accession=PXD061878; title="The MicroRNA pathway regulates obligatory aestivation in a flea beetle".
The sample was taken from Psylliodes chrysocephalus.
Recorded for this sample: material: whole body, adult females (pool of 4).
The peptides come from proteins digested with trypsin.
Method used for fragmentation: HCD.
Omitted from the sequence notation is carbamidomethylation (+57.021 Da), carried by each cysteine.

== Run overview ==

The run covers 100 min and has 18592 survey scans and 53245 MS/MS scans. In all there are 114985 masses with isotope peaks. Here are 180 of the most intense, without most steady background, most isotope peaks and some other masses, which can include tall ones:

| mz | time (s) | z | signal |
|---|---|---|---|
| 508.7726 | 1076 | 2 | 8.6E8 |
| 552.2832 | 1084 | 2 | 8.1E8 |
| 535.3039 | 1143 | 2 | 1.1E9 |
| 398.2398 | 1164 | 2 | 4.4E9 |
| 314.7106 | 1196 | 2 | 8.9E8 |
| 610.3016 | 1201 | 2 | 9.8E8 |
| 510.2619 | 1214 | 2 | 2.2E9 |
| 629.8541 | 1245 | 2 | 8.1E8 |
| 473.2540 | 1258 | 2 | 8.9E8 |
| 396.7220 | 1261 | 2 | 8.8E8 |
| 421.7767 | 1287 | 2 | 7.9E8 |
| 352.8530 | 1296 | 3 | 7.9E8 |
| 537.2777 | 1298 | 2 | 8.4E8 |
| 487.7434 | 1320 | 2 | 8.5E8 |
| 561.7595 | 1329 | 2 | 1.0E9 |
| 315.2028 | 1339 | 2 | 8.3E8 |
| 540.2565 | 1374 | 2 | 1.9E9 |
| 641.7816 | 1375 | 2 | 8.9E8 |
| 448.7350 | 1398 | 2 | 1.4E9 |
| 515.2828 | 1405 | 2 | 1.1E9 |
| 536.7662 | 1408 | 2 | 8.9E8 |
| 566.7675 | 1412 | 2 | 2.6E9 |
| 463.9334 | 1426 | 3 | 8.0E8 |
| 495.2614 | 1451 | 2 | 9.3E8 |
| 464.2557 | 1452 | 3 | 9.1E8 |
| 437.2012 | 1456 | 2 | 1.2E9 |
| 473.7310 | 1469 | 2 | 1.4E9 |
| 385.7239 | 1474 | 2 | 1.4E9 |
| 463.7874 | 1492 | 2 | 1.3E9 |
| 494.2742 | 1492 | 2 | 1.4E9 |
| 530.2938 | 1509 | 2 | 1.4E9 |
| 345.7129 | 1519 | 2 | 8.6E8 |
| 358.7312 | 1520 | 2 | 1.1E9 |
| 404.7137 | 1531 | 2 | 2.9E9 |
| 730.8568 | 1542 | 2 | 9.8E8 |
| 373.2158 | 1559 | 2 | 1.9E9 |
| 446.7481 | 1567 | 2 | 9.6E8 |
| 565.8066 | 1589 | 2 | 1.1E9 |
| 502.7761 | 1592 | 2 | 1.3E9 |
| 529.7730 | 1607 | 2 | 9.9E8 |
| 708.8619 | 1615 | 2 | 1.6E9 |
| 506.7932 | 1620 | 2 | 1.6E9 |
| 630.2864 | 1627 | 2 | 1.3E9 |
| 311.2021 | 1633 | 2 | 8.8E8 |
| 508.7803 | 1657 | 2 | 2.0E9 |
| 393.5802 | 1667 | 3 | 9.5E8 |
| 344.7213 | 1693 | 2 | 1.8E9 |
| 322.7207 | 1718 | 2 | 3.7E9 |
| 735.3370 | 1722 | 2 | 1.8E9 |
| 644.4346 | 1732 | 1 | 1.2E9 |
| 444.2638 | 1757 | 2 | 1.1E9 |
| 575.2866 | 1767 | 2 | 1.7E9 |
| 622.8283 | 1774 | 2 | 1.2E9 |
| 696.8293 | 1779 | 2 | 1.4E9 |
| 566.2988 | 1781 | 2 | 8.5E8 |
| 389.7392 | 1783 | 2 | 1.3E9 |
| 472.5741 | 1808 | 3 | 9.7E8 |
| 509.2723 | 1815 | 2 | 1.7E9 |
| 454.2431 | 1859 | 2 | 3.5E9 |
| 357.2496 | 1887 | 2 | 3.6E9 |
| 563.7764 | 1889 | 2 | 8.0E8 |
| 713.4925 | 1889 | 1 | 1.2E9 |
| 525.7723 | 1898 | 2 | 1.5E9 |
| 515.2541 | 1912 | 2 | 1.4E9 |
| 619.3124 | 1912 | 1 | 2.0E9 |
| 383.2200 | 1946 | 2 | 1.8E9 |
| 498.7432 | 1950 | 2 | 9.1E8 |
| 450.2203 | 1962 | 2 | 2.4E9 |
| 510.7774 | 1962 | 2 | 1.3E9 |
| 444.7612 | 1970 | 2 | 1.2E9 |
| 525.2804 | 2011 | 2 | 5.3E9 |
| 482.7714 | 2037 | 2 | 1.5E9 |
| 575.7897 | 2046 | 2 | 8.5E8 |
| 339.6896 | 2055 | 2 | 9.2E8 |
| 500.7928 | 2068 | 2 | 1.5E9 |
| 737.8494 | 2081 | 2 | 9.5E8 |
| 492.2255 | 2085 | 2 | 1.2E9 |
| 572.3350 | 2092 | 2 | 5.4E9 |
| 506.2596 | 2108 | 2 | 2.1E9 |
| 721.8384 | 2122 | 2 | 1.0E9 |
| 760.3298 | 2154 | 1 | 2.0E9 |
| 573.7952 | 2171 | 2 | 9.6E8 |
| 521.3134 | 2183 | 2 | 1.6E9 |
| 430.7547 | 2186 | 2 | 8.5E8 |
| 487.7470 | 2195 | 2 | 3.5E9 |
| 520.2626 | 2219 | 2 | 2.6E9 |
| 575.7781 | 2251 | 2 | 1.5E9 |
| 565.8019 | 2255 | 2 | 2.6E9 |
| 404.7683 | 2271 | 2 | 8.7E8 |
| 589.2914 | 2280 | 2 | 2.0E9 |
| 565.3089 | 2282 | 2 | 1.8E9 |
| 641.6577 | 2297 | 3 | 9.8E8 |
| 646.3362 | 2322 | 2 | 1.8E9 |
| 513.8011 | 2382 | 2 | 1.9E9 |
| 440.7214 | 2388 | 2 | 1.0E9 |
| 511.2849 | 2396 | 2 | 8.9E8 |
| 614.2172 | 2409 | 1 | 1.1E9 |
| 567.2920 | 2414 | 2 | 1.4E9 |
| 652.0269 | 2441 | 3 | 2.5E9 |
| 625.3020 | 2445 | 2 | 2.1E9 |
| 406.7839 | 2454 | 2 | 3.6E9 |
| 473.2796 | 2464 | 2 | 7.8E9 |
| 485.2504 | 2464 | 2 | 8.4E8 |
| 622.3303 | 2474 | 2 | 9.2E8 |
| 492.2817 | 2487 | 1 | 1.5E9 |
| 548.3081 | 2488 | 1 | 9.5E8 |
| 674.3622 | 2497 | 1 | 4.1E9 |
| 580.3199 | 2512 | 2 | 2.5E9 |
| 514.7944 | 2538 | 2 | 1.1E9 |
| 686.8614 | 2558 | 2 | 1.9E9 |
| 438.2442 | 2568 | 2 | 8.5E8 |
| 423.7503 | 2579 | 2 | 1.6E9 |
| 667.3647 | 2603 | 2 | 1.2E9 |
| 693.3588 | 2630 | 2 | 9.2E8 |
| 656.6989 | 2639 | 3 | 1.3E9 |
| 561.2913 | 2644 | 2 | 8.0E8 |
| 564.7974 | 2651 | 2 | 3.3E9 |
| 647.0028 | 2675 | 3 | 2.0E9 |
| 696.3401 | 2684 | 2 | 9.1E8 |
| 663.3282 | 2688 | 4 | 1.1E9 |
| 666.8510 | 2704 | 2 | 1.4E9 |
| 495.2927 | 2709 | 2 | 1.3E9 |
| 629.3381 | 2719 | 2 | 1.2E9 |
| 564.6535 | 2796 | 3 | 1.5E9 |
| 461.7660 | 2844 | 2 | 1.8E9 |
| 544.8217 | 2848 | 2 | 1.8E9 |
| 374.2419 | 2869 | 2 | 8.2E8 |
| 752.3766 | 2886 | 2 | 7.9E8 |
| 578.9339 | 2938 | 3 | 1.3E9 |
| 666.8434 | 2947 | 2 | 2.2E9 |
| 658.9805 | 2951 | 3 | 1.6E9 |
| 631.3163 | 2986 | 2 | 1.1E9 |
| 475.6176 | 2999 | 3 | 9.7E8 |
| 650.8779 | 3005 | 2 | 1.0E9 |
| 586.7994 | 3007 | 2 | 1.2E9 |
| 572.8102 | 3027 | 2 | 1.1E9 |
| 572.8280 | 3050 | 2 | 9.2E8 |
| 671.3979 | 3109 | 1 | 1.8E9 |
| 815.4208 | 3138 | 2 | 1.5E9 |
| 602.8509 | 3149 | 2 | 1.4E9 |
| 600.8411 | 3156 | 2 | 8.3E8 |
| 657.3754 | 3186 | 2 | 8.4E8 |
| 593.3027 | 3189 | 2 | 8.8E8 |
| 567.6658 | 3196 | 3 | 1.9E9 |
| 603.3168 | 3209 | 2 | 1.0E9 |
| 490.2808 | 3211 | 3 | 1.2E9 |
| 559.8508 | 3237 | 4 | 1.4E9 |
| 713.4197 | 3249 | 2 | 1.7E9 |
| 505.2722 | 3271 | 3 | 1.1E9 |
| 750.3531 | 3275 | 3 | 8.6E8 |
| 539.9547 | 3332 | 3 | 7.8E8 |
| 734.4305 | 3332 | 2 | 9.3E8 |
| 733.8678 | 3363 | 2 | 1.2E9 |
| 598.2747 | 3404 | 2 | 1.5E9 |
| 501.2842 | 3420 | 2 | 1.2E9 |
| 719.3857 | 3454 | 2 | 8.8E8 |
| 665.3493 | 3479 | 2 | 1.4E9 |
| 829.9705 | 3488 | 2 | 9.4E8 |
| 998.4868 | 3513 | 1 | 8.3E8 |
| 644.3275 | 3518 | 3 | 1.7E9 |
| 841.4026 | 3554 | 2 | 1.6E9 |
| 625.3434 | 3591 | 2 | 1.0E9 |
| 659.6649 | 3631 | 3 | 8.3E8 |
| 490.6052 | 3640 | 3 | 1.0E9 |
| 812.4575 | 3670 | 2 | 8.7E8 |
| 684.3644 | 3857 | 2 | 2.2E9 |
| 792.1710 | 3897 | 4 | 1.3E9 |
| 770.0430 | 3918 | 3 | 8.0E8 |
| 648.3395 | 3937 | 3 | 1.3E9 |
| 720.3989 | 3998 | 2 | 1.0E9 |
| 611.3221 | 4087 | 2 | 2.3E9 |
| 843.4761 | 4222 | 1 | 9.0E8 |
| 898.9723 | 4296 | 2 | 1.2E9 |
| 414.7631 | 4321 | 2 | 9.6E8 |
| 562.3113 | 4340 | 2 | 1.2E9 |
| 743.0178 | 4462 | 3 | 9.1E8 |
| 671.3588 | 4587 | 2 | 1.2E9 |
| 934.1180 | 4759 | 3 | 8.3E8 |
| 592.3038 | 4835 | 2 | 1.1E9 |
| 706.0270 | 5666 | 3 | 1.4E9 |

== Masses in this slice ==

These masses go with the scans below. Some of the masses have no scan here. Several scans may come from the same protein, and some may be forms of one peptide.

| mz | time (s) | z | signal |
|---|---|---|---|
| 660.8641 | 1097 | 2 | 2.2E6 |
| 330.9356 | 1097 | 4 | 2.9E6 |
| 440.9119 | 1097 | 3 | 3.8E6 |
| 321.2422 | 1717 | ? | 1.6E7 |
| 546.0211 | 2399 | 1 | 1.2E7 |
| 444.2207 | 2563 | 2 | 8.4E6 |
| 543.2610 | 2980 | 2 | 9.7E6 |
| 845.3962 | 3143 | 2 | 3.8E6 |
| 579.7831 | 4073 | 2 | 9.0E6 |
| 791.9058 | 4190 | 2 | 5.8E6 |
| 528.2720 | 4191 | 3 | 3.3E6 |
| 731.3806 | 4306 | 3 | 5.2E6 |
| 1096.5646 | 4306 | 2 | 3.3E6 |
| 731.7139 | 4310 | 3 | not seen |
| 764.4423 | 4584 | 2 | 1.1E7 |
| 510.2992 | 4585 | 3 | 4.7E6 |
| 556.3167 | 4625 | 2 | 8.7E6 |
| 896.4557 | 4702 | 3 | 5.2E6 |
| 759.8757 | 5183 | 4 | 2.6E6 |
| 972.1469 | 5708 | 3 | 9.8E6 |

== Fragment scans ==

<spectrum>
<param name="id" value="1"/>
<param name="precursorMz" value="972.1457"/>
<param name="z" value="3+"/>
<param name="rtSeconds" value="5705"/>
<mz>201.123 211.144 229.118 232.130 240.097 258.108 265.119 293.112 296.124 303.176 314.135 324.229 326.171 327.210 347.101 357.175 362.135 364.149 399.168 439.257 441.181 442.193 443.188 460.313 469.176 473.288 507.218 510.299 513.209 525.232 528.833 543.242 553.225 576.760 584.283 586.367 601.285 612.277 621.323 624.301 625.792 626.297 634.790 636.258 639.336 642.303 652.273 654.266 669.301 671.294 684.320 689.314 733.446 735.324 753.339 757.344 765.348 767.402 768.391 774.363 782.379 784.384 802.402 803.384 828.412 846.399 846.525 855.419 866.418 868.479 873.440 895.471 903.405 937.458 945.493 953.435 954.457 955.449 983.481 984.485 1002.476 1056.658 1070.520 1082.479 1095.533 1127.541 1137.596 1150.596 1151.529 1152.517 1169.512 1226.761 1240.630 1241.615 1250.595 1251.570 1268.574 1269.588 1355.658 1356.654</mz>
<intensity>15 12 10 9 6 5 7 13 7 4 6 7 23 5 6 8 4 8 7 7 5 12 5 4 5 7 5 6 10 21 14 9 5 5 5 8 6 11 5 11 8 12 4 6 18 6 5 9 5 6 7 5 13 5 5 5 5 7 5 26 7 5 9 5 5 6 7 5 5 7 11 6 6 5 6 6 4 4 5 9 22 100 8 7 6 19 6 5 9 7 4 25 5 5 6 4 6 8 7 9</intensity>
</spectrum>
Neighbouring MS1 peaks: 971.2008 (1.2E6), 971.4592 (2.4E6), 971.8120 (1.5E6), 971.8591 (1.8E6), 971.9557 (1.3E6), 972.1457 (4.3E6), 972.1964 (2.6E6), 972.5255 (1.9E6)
Fragment matches: none
ID: no reliable match

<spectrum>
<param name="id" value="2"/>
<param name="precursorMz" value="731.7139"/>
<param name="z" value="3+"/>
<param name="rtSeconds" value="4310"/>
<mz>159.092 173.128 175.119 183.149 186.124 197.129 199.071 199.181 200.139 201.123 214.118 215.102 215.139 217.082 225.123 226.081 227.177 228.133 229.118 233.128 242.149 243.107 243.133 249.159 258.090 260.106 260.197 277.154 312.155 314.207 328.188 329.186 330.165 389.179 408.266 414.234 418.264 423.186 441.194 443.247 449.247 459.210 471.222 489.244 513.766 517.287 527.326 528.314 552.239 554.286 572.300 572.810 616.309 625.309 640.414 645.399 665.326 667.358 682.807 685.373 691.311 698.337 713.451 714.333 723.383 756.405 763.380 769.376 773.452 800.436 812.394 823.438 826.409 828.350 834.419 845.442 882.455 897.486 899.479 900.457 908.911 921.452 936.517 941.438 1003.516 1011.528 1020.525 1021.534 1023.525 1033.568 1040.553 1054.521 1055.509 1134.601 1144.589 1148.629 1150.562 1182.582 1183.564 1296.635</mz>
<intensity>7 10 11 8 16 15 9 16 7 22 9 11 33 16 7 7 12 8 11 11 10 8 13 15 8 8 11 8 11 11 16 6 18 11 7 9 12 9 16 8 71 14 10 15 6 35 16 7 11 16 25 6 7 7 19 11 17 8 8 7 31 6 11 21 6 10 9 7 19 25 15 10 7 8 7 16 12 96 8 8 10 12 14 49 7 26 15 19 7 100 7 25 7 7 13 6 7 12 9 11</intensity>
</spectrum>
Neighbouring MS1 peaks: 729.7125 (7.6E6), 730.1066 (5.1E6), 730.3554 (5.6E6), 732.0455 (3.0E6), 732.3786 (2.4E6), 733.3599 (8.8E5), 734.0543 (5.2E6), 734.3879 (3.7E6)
Fragment matches:
260.197: y2 +LK
418.264: y4 +SA
645.399: y6 +NL
773.452: y7 +Q
936.517: y8 +Y
1033.568: y9 +P
517.287: y9++
243.133: b2 +EI
330.165: b3 +S
459.210: b4 +E
572.300: b5 +I
685.373: b6 +I
756.405: b7 +A
900.457: b9 +SG
314.207: y3-NH3
201.123: y4-NH3++
1144.589: y10-NH3
572.810: y10-NH3++
1023.525: y19-NH3++
225.123: b2-H2O
312.155: b3-H2O
441.194: b4-H2O
554.286: b5-H2O
667.358: b6-H2O
882.455: b9-H2O
215.139: a2
389.179: int. QPY
443.247: int. ISEI
616.309: int. PYQNL
ID: EISEIIASGMQPYQNLSALK as its M+1 isotope [99%]

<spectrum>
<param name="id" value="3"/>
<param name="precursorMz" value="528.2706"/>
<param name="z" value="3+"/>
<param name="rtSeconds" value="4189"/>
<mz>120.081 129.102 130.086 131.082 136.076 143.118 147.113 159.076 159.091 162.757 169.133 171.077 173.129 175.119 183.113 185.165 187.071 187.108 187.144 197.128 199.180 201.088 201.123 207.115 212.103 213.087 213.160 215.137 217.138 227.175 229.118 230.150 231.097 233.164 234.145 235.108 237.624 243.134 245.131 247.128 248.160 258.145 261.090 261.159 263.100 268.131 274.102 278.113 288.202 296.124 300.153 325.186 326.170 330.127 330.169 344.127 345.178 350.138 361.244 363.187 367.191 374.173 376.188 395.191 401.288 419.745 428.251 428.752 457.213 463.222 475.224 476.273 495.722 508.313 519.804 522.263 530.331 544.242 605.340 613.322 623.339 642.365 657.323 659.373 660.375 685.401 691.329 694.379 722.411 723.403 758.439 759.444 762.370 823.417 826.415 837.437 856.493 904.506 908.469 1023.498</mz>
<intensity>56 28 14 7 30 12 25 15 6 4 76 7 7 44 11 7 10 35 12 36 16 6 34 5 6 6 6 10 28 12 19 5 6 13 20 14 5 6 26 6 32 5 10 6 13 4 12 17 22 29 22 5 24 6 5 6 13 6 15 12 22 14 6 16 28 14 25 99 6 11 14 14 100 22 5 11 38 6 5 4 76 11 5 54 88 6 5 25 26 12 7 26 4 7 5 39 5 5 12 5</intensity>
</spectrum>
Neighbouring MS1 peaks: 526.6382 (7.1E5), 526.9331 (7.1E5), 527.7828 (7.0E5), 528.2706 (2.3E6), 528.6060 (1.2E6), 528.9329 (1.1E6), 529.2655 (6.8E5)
Fragment matches:
147.113: y1 +K
248.160: y2 +T
361.244: y3 +L
508.313: y4 +F
623.339: y5 +D
722.411: y6 +V
837.437: y7 +D
908.469: y8 +A
245.131: b2 +LM
374.173: b3 +E
475.224: b4 +T
129.102: y1-H2O
130.086: y1-NH3
230.150: y2-H2O
457.213: b4-H2O
657.323: b6-H2O
217.138: a2
522.263: p-H2O+++
274.102: int. SAD
330.127: int. DVD
376.188: int. DFL
120.081: F immonium
ID: LMETLSADVDFLTK [99%]
Looks chimeric with: LDAYVEAEAFLESK, 3+, precursor 528.93. Ions: b2 229.118, y2 234.145, b3 300.153, y3 363.187, y4 476.273, b6 691.329, y6 694.379, b7 762.370, y7 823.417, y9 1023.498

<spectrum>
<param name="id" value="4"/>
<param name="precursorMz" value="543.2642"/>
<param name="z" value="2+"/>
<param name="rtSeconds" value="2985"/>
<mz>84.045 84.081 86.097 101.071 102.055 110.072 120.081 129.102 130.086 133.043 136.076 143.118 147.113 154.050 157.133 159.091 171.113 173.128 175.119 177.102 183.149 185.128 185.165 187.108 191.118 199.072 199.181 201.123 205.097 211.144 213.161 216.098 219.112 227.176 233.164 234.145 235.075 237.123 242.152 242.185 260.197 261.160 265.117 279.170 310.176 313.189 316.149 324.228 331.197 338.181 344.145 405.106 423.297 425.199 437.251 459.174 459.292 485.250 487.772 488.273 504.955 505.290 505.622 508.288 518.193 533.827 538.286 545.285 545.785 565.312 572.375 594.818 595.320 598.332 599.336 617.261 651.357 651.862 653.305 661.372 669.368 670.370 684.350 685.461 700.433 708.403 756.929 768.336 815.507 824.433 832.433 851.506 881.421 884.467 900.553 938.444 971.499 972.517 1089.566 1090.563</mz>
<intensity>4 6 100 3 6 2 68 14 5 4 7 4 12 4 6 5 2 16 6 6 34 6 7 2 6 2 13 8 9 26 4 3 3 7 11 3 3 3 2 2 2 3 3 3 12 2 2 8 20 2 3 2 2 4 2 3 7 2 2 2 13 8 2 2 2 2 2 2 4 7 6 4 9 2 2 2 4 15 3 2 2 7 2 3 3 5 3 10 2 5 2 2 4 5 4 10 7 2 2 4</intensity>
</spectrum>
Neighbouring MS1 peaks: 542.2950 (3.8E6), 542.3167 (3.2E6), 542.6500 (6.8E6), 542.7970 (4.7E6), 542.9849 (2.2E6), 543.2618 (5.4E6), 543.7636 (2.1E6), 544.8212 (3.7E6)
Fragment matches:
147.113: y1 +K
310.176: y2 +Y
425.199: y3 +D
538.286: y4 +L
653.305: y5 +D
768.336: y6 +D
881.421: y7 +I
938.444: y8 +G
205.097: b2 +FG
129.102: y1-H2O
130.086: y1-NH3
177.102: a2
344.145: int. IDD
459.174: int. DDLD
84.081: K-NH3 immonium
86.097: L/I immonium
120.081: F immonium
136.076: Y immonium
ID: FGIDDLDYK [90%]

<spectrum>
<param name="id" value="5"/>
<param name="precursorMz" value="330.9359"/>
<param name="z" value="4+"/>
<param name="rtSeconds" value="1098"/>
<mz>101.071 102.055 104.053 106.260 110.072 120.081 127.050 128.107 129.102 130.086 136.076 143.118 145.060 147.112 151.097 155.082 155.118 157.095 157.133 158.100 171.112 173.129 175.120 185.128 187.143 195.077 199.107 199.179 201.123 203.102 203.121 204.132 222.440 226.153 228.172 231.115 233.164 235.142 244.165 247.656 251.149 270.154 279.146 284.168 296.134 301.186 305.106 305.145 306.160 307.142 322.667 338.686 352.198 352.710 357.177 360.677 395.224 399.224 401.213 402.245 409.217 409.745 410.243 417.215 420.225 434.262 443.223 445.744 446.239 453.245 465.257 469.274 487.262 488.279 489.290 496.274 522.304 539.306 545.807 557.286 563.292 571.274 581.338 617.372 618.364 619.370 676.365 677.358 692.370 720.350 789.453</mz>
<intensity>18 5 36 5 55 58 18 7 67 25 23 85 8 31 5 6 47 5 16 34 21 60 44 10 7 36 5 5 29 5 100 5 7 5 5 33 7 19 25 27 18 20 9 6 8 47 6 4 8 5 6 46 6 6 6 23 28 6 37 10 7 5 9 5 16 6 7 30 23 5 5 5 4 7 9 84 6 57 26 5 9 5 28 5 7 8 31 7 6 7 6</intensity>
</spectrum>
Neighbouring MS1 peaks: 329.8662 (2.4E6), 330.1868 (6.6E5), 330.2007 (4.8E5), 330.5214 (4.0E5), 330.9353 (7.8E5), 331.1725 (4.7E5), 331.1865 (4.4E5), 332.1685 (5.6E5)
Fragment matches:
175.120: y1 +R
402.245: y3 +NI
539.306: y4 +H
270.154: y4++
676.365: y5 +H
338.686: y5++
789.453: y6 +L
395.224: y6++
445.744: y7++ +T
496.274: y8++ +T
545.807: y9++ +V
231.115: b2 +VM
487.262: y8-H2O++
203.121: a2
352.198: int. TLH
453.245: int. TTLH
104.053: M immonium
110.072: H immonium
ID: VMVTTLHHNIR [99%]
Looks chimeric with: ASHLIPAPGK, 3+, precursor 330.86. Ions: y1 147.112, y2 204.132, b3 296.134, y3 301.186, b4 409.217, y5 469.274, b5 522.304

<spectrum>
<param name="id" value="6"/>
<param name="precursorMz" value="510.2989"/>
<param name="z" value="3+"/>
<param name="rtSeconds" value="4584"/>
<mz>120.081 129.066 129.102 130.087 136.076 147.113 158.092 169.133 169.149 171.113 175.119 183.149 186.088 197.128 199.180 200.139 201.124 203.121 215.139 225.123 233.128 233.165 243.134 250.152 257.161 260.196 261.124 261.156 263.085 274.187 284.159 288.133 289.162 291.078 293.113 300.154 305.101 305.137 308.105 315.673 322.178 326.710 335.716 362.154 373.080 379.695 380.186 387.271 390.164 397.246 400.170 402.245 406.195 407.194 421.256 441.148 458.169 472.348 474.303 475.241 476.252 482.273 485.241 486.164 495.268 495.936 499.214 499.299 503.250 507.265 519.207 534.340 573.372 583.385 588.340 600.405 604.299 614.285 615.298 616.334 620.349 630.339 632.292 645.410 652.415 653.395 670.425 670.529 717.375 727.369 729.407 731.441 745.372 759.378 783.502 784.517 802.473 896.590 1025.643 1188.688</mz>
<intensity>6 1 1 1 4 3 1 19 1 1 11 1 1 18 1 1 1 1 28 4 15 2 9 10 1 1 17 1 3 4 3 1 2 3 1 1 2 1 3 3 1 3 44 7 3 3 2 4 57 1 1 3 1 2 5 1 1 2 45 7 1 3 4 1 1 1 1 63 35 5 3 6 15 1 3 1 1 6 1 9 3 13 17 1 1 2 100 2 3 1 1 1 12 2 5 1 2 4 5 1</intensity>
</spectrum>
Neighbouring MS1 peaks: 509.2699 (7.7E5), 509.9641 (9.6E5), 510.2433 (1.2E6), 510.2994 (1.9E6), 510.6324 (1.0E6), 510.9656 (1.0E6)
Fragment matches:
175.119: y1 +R
274.187: y2 +V
387.271: y3 +L
474.303: y4 +S
573.372: y5 +V
670.425: y6 +P
335.716: y6++
783.502: y7 +I
896.590: y8 +I
1025.643: y9 +E
1188.688: y10 +Y
243.134: b2 +EI
503.250: b4 +PY
632.292: b5 +E
745.372: b6 +I
158.092: y1-NH3
257.161: y2-NH3
652.415: y6-H2O
653.395: y6-NH3
326.710: y6-H2O++
225.123: b2-H2O
322.178: b3-H2O
485.241: b4-H2O
614.285: b5-H2O
727.369: b6-H2O
215.139: a2
604.299: a5
169.133: int. PV-CO
197.128: int. PV
201.124: int. SL
233.128: int. PY-CO
261.124: int. PY
284.159: int. PVS
293.113: int. YE
390.164: int. PYE
397.246: int. IPVS
406.195: int. YEI
616.334: int. PYEII
136.076: Y immonium
ID: EIPYEIIPVSLVR as its M+1 isotope [99%]

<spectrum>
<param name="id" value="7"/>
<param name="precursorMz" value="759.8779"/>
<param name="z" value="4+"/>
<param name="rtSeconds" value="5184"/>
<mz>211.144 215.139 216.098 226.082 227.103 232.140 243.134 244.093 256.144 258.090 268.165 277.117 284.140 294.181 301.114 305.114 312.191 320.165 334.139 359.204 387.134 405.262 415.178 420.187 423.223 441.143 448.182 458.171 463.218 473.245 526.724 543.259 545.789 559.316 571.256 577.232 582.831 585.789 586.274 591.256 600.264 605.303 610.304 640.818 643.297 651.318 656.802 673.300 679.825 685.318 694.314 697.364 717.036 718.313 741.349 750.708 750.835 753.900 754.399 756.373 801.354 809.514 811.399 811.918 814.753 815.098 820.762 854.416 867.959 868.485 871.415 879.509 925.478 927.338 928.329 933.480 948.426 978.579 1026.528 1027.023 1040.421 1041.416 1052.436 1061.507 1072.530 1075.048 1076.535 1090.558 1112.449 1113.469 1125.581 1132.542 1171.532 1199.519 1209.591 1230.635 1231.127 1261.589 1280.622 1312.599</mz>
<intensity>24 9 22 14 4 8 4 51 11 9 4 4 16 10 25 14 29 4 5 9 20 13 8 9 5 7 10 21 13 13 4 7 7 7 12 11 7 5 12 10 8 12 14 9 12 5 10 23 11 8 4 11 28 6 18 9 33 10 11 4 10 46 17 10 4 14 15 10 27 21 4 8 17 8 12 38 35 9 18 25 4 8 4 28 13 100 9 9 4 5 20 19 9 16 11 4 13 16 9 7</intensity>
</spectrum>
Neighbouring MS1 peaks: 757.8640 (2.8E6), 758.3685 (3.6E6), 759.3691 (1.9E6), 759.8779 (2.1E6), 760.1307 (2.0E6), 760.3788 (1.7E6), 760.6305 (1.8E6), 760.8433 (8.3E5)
Fragment matches:
359.204: y3 +PSR
473.245: y4 +N
610.304: y5 +H
741.349: y6 +M
854.416: y7 +I
925.478: y8 +A
1072.530: y9 +F
1209.591: y10 +H
605.303: y10++
1280.622: y11 +A
640.818: y11++
697.364: y12++ +L
753.900: y13++ +L
867.959: y15++ +LD
933.480: y16++ +M
1026.528: y17++ +W
1075.048: y18++ +P
717.036: y18+++
1125.581: y19++ +T
750.708: y19+++
1230.635: y21++ +PL
820.762: y21+++
244.093: b2 +NE
301.114: b3 +G
448.182: b4 +F
577.232: b5 +E
1171.532: b10
226.082: b2-H2O
216.098: a2
420.187: a4
211.144: int. PL
215.139: int. LT
227.103: int. EP
256.144: int. PW-CO
277.117: int. FE
284.140: int. PW
294.181: int. PLT-H2O
312.191: int. PLT
334.139: int. EGF
415.178: int. PWM
756.373: int. PWMLDL
754.399: y13++ M+1
1027.023: y17++ M+1
ID: NEGFEPLTPWMLDLLAHFAIMHNPSR [99%]

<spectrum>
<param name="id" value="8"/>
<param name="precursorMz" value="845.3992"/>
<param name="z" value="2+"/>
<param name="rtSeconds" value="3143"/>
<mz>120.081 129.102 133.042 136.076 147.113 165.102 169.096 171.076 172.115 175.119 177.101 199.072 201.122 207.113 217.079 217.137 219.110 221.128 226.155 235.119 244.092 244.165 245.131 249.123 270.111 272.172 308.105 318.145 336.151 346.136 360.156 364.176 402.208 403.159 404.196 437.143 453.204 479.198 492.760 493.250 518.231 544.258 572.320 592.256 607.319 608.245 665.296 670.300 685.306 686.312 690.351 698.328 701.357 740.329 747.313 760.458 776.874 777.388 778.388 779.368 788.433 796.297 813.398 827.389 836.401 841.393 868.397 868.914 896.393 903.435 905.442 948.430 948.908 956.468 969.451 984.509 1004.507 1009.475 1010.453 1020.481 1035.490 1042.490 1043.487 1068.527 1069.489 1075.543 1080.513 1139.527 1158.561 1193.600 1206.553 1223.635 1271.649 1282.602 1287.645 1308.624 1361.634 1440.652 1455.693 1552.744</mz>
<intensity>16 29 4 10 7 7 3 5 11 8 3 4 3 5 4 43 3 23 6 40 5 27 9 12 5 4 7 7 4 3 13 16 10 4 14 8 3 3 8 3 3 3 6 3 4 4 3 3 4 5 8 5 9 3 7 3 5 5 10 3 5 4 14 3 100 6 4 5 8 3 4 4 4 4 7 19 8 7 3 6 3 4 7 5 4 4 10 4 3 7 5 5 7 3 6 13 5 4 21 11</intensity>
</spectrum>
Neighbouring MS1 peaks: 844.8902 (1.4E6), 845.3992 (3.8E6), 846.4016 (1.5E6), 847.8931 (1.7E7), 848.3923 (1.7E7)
Fragment matches:
175.119: y1 +R
272.172: y2 +P
607.319: y5 +TSF
896.393: y7 +CE
1009.475: y8 +L
1080.513: y9 +A
1193.600: y10 +L
1308.624: y11 +D
1455.693: y12 +F
1552.744: y13 +P
776.874: y13++
235.119: b2 +HP
364.176: b3-H2O
479.198: b4-H2O
836.401: p-H2O++
360.156: int. PFD
120.081: F immonium
133.042: C(cam) immonium
ID: HPFDLALCETSFPR [90%]

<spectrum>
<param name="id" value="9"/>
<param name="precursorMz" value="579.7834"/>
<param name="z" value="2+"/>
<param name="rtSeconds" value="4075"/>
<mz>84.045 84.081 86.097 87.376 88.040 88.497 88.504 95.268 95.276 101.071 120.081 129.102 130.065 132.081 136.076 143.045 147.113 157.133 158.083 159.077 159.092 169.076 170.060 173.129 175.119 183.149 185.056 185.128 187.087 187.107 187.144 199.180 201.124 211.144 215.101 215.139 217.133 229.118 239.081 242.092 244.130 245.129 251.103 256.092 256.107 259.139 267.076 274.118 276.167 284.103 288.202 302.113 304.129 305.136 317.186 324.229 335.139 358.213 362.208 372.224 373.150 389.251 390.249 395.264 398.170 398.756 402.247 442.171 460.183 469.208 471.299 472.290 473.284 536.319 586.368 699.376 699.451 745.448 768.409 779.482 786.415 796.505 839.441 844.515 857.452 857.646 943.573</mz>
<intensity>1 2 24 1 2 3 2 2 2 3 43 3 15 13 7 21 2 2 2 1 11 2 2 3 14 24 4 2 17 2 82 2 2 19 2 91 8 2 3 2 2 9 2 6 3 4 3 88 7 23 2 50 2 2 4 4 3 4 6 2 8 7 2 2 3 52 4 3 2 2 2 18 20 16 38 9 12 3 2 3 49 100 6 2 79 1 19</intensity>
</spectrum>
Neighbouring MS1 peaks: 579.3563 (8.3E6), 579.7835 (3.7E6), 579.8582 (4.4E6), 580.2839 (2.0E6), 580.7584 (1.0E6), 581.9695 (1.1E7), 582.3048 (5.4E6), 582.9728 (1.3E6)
Fragment matches:
175.119: y1 +R
276.167: y2 +T
389.251: y3 +I
536.319: y4 +F
699.376: y5 +Y
786.415: y6 +S
857.452: y7 +A
302.113: b2 +DW
373.150: b3 +A
460.183: b4 +S
259.139: y2-NH3
372.224: y3-NH3
768.409: y6-H2O
839.441: y7-H2O
284.103: b2-H2O
442.171: b4-H2O
88.040: a1
274.118: a2
159.077: int. AS
251.103: int. SY
398.170: int. SYF
469.208: int. ASYF
86.097: L/I immonium
120.081: F immonium
136.076: Y immonium
159.092: W immonium
ID: DWASYFITR [99%]
Looks chimeric with: TLFPIIANLR, 2+, precursor 579.36. Ions: b2 215.139, y2 288.202, b3 362.208, y3 402.247, y4 473.284, y5 586.368, y6 699.451, y7 796.505, y8 943.573

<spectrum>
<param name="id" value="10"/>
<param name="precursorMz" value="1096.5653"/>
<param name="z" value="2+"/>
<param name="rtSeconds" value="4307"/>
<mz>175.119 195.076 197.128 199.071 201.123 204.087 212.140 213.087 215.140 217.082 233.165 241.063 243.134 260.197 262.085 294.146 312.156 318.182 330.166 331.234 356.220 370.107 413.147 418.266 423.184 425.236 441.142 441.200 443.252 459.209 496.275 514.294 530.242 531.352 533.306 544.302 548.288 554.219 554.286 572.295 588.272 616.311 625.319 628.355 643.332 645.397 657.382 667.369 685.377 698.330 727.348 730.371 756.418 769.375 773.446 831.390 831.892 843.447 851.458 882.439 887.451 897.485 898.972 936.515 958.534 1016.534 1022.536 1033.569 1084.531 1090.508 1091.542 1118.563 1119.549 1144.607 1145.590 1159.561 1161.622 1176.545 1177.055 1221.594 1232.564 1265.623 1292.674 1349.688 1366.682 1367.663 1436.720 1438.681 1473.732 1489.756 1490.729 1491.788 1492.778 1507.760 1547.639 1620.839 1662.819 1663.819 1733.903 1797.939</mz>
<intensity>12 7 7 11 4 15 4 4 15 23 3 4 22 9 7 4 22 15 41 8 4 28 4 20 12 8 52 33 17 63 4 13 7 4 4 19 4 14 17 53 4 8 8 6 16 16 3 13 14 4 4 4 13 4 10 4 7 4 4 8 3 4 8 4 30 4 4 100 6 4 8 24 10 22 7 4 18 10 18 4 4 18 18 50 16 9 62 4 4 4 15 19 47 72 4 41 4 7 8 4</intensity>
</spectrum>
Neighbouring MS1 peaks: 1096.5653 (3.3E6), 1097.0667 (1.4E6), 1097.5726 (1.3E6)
Fragment matches:
260.197: y2 +LK
331.234: y3 +A
418.266: y4 +S
531.352: y5 +L
645.397: y6 +N
773.446: y7 +Q
936.515: y8 +Y
1033.569: y9 +P
1161.622: y10 +Q
1292.674: y11 +M
1349.688: y12 +G
1436.720: y13 +S
1507.760: y14 +A
1620.839: y15 +I
243.134: b2 +EI
330.166: b3 +S
459.209: b4 +E
572.295: b5 +I
685.377: b6 +I
756.418: b7 +A
843.447: b8 +S
1159.561: b11 +GMQ
1016.534: y9-NH3
1144.607: y10-NH3
1489.756: y14-H2O
1490.729: y14-NH3
312.156: b3-H2O
441.200: b4-H2O
554.286: b5-H2O
667.369: b6-H2O
215.140: a2
544.302: a5
657.382: a6
199.071: int. SE-H2O
201.123: int. IS
217.082: int. SE
356.220: int. EII
443.252: int. ISEI
616.311: int. PYQNL
ID: EISEIIASGMQPYQNLSALK [99%]

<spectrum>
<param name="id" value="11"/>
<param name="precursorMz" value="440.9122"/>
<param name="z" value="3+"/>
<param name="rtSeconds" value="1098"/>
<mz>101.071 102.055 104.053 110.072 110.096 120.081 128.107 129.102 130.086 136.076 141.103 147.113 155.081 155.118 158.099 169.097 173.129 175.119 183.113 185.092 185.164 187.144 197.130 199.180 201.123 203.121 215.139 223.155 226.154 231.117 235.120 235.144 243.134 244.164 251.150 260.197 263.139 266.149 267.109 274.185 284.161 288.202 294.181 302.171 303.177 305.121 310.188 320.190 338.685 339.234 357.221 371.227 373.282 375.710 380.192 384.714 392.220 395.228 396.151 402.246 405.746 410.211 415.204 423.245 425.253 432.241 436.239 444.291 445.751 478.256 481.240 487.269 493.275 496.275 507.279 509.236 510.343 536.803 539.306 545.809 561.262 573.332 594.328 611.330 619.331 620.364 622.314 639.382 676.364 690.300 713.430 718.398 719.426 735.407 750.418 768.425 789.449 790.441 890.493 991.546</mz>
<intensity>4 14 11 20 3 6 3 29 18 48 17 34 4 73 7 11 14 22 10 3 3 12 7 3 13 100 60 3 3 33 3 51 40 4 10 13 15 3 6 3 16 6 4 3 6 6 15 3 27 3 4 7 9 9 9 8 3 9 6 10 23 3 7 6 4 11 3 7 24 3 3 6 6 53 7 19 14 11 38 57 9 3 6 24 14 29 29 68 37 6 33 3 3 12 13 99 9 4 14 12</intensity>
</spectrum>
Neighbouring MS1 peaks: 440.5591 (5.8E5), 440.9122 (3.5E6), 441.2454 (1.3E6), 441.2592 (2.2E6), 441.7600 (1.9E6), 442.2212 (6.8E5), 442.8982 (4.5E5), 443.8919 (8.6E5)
The same neutral mass as scan 5, in a different charge state and at about the same time. The peaks in common include that scan's y4, y5, y5++, y6, y6++, y7++, y8++ and y9++.
Fragment matches:
175.119: y1 +R
288.202: y2 +I
402.246: y3 +N
539.306: y4 +H
676.364: y5 +H
338.685: y5++
789.449: y6 +L
395.228: y6++
890.493: y7 +T
445.751: y7++
991.546: y8 +T
496.275: y8++
545.809: y9++ +V
611.330: y10++ +M
231.117: b2 +VM
487.269: y8-H2O++
536.803: y9-H2O++
203.121: a2
284.161: int. VTT-H2O
302.171: int. VTT
104.053: M immonium
110.072: H immonium
ID: VMVTTLHHNIR [99%]

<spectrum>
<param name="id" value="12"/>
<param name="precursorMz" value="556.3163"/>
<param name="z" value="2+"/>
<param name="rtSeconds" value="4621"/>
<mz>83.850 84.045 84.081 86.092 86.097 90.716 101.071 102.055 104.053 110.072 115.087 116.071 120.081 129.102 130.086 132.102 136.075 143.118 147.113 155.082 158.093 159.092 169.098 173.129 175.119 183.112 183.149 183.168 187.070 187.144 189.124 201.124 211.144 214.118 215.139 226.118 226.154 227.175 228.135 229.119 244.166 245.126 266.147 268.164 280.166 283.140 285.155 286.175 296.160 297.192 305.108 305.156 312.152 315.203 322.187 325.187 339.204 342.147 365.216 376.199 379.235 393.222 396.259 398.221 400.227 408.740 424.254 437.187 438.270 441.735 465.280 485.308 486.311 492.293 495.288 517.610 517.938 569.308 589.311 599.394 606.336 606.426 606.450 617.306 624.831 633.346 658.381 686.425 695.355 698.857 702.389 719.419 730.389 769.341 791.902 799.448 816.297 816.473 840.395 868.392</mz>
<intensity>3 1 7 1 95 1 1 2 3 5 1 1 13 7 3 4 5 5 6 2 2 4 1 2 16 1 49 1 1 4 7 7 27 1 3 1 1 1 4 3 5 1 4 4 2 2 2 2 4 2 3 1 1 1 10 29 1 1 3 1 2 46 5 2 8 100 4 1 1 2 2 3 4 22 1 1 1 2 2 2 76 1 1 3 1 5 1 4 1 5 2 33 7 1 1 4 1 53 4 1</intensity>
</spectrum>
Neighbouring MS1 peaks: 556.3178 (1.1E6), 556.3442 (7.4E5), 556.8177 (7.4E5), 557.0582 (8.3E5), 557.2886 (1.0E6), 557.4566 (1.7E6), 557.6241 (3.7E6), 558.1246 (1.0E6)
Fragment matches:
175.119: y1 +R
322.187: y2 +F
393.222: y3 +A
492.293: y4 +V
606.336: y5 +N
816.473: y7 +PL
408.740: y7++
465.280: y8++ +L
296.160: b3 +(-17.03)-QAL
158.093: y1-NH3
376.199: y3-NH3
589.311: y5-NH3
799.448: y7-NH3
400.227: y7-NH3++
84.045: a1
155.082: a2
268.164: a3
183.149: int. LP-CO
211.144: int. LP
214.118: int. NV
228.135: int. LN
285.155: int. NVA
325.187: int. PLN
424.254: int. PLNV
438.270: int. LPLN
86.097: L/I immonium
101.071: Q immonium
120.081: F immonium
ID: (-17.03)-QALPLNVAFR [99%]

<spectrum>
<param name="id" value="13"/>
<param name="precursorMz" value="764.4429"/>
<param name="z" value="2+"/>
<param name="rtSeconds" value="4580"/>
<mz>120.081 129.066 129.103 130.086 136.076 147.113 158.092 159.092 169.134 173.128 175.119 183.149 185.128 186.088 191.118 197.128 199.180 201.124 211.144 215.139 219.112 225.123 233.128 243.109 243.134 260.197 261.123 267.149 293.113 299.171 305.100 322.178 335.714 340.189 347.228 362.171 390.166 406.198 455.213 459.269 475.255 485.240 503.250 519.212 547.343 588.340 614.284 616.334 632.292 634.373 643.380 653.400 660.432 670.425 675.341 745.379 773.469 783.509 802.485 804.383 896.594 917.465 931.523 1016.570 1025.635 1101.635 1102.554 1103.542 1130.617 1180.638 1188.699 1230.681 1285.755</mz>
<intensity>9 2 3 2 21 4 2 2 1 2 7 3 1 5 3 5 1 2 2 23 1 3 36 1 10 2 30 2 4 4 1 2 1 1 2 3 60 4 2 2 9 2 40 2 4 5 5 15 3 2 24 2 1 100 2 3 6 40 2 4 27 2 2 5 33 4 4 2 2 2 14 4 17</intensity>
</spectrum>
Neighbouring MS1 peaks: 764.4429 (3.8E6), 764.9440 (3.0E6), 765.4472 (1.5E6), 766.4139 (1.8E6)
Fragment matches:
175.119: y1 +R
670.425: y6
335.714: y6++
783.509: y7 +I
896.594: y8 +I
1025.635: y9 +E
1188.699: y10 +Y
1285.755: y11 +P
643.380: y11++
243.134: b2 +EI
340.189: b3 +P
503.250: b4 +Y
632.292: b5 +E
745.379: b6 +I
158.092: y1-NH3
653.400: y6-NH3
634.373: y11-H2O++
225.123: b2-H2O
322.178: b3-H2O
485.240: b4-H2O
614.284: b5-H2O
215.139: a2
475.255: a4
169.134: int. PV-CO
173.128: int. SL-CO
183.149: int. IP-CO
197.128: int. PV
201.124: int. SL
211.144: int. IP
233.128: int. PY-CO
261.123: int. PY
293.113: int. YE
390.166: int. PYE
406.198: int. YEI
616.334: int. PYEII
136.076: Y immonium
ID: EIPYEIIPVSLVR [99%]

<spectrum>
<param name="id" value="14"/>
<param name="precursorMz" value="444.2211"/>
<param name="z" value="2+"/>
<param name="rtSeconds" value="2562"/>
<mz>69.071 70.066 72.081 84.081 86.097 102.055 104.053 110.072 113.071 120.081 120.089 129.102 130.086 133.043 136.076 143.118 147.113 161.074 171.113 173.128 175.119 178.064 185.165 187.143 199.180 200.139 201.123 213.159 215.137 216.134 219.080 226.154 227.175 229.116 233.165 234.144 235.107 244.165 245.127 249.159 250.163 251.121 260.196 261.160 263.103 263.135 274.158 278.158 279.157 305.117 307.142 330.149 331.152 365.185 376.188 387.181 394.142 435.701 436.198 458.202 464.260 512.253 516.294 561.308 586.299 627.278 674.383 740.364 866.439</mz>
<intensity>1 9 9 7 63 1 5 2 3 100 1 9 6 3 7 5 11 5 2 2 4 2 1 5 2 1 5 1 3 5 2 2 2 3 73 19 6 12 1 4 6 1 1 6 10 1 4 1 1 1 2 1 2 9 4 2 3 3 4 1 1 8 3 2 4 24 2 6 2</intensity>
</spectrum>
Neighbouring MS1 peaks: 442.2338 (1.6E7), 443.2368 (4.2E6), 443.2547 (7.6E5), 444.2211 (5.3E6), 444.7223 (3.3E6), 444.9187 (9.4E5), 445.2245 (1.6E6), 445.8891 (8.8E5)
Fragment matches:
147.113: y1 +K
234.144: y2 +S
365.185: y3 +M
512.253: y4 +F
627.278: y5 +D
740.364: y6 +I
261.160: b2 +FI
376.188: b3 +D
129.102: y1-H2O
130.086: y1-NH3
216.134: y2-H2O
233.165: a2
201.123: int. ID-CO
219.080: int. MS
229.116: int. ID
235.107: int. DF-CO
263.103: int. DF
394.142: int. DFM
84.081: K-NH3 immonium
86.097: L/I immonium
104.053: M immonium
120.081: F immonium
ID: FIDFMSK [95%]

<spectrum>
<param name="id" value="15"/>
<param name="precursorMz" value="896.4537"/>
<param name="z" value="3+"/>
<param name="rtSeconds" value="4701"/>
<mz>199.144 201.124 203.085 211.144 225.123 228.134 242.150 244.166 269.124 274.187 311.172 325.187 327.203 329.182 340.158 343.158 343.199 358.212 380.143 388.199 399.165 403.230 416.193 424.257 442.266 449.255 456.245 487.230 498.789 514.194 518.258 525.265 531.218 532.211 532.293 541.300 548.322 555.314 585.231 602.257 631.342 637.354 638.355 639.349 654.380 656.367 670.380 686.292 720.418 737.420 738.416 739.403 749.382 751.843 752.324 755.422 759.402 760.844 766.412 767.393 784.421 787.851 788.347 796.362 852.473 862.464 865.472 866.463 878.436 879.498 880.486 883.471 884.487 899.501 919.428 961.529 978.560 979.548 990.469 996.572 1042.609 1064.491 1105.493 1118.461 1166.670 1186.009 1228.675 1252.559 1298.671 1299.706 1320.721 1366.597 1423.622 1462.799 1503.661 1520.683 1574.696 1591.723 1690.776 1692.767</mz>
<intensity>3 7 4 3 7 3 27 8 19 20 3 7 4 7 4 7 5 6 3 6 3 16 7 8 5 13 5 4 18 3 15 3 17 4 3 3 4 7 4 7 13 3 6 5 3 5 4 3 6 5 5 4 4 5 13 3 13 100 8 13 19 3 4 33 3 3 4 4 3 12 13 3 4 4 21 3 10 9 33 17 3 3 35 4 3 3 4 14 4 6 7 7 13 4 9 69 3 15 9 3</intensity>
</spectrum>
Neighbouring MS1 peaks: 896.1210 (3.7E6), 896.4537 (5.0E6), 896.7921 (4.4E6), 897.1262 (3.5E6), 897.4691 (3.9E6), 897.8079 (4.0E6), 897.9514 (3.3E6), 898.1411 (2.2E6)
Fragment matches:
274.187: y2 +VR
403.230: y3 +E
518.258: y4 +D
631.342: y5 +L
759.402: y6 +Q
919.428: y7 +C
990.469: y8 +A
1105.493: y9 +D
1252.559: y10 +F
1366.597: y11 +N
1423.622: y12 +G
1520.683: y13 +P
760.844: y13++
1591.723: y14 +A
796.362: y14++
1690.776: y15 +V
242.150: b2 +IQ
343.199: b3 +T
442.266: b4 +V
670.380: b6 +LD
784.421: b7 +N
996.572: b9 +LV
1166.670: b11 +VA
487.230: y8-NH3++
1503.661: y13-NH3
751.843: y13-H2O++
752.324: y13-NH3++
1574.696: y14-NH3
787.851: y14-NH3++
225.123: b2-NH3
325.187: b3-H2O
424.257: b4-H2O
766.412: b7-H2O
767.393: b7-NH3
879.498: b8-H2O
880.486: b8-NH3
978.560: b9-H2O
979.548: b9-NH3
199.144: int. VV
201.124: int. TV
228.134: int. NL
269.124: int. PGN
311.172: int. QTV-H2O
327.203: int. NLV
329.182: int. QTV
416.193: int. PGNF
456.245: int. LDNL
531.218: int. PGNFD
602.257: int. PGNFDA
788.347: y14-NH3++ M+1
ID: IQTVLDNLVVAPGNFDACQLDEVR as its M+1 isotope [99%]

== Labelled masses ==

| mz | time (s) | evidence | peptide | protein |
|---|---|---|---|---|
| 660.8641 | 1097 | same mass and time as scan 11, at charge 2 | VMVTTLHHNIR | DZF domain-containing protein (A0A9P0G872) |
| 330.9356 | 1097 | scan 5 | VMVTTLHHNIR | DZF domain-containing protein (A0A9P0G872) |
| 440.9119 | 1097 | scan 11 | VMVTTLHHNIR | DZF domain-containing protein (A0A9P0G872) |
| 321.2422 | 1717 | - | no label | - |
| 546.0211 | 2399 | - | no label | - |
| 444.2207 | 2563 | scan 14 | FIDFMSK | 1-phosphatidylinositol-5-phosphate 4-kinase (A0A9P0D5T8) |
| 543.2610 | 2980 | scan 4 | FGIDDLDYK | 1-phosphatidylinositol-5-phosphate 4-kinase (A0A9P0D5T8) |
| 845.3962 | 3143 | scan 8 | HPFDLALCETSFPR | DZF domain-containing protein (A0A9P0G872) |
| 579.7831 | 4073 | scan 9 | DWASYFITR | Maleylacetoacetate isomerase (A0A9P0CQP6) |
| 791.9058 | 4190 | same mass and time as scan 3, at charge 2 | LMETLSADVDFLTK | 1-phosphatidylinositol-5-phosphate 4-kinase (A0A9P0D5T8) |
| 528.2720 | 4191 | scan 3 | LMETLSADVDFLTK | 1-phosphatidylinositol-5-phosphate 4-kinase (A0A9P0D5T8) |
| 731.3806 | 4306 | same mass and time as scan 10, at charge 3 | EISEIIASGMQPYQNLSALK | Maleylacetoacetate isomerase (A0A9P0CQP6) |
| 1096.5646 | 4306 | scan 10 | EISEIIASGMQPYQNLSALK | Maleylacetoacetate isomerase (A0A9P0CQP6) |
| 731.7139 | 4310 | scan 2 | EISEIIASGMQPYQNLSALK as its M+1 isotope | Maleylacetoacetate isomerase (A0A9P0CQP6) |
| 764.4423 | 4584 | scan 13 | EIPYEIIPVSLVR | Maleylacetoacetate isomerase (A0A9P0CQP6) |
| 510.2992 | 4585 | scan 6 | EIPYEIIPVSLVR as its M+1 isotope | Maleylacetoacetate isomerase (A0A9P0CQP6) |
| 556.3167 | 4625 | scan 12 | (-17.03)-QALPLNVAFR | DZF domain-containing protein (A0A9P0G872) |
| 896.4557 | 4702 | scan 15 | IQTVLDNLVVAPGNFDACQLDEVR as its M+1 isotope | DZF domain-containing protein (A0A9P0G872) |
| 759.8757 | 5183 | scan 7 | NEGFEPLTPWMLDLLAHFAIMHNPSR | DZF domain-containing protein (A0A9P0G872) |
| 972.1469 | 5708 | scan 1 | no label | - |

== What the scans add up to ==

- Scans 2, 6, 9, 10 and 13: 3 peptides of Maleylacetoacetate isomerase (PSYICH_LOCUS4218, A0A9P0CQP6). These scans cover residues 26-38, 99-118 and 127-135 of its 213 residues.
- Scans 3, 4 and 14: 3 peptides of 1-phosphatidylinositol-5-phosphate 4-kinase (PSYICH_LOCUS12686, A0A9P0D5T8). These scans cover residues 100-108, 250-263 and 429-435 of its 438 residues.
- Scans 5, 7, 8, 11, 12 and 15: 5 peptides of DZF domain-containing protein (PSYICH_LOCUS2487, A0A9P0G872). These scans cover residues 31-44, 82-105, 183-193 and 242-277 of its 394 residues.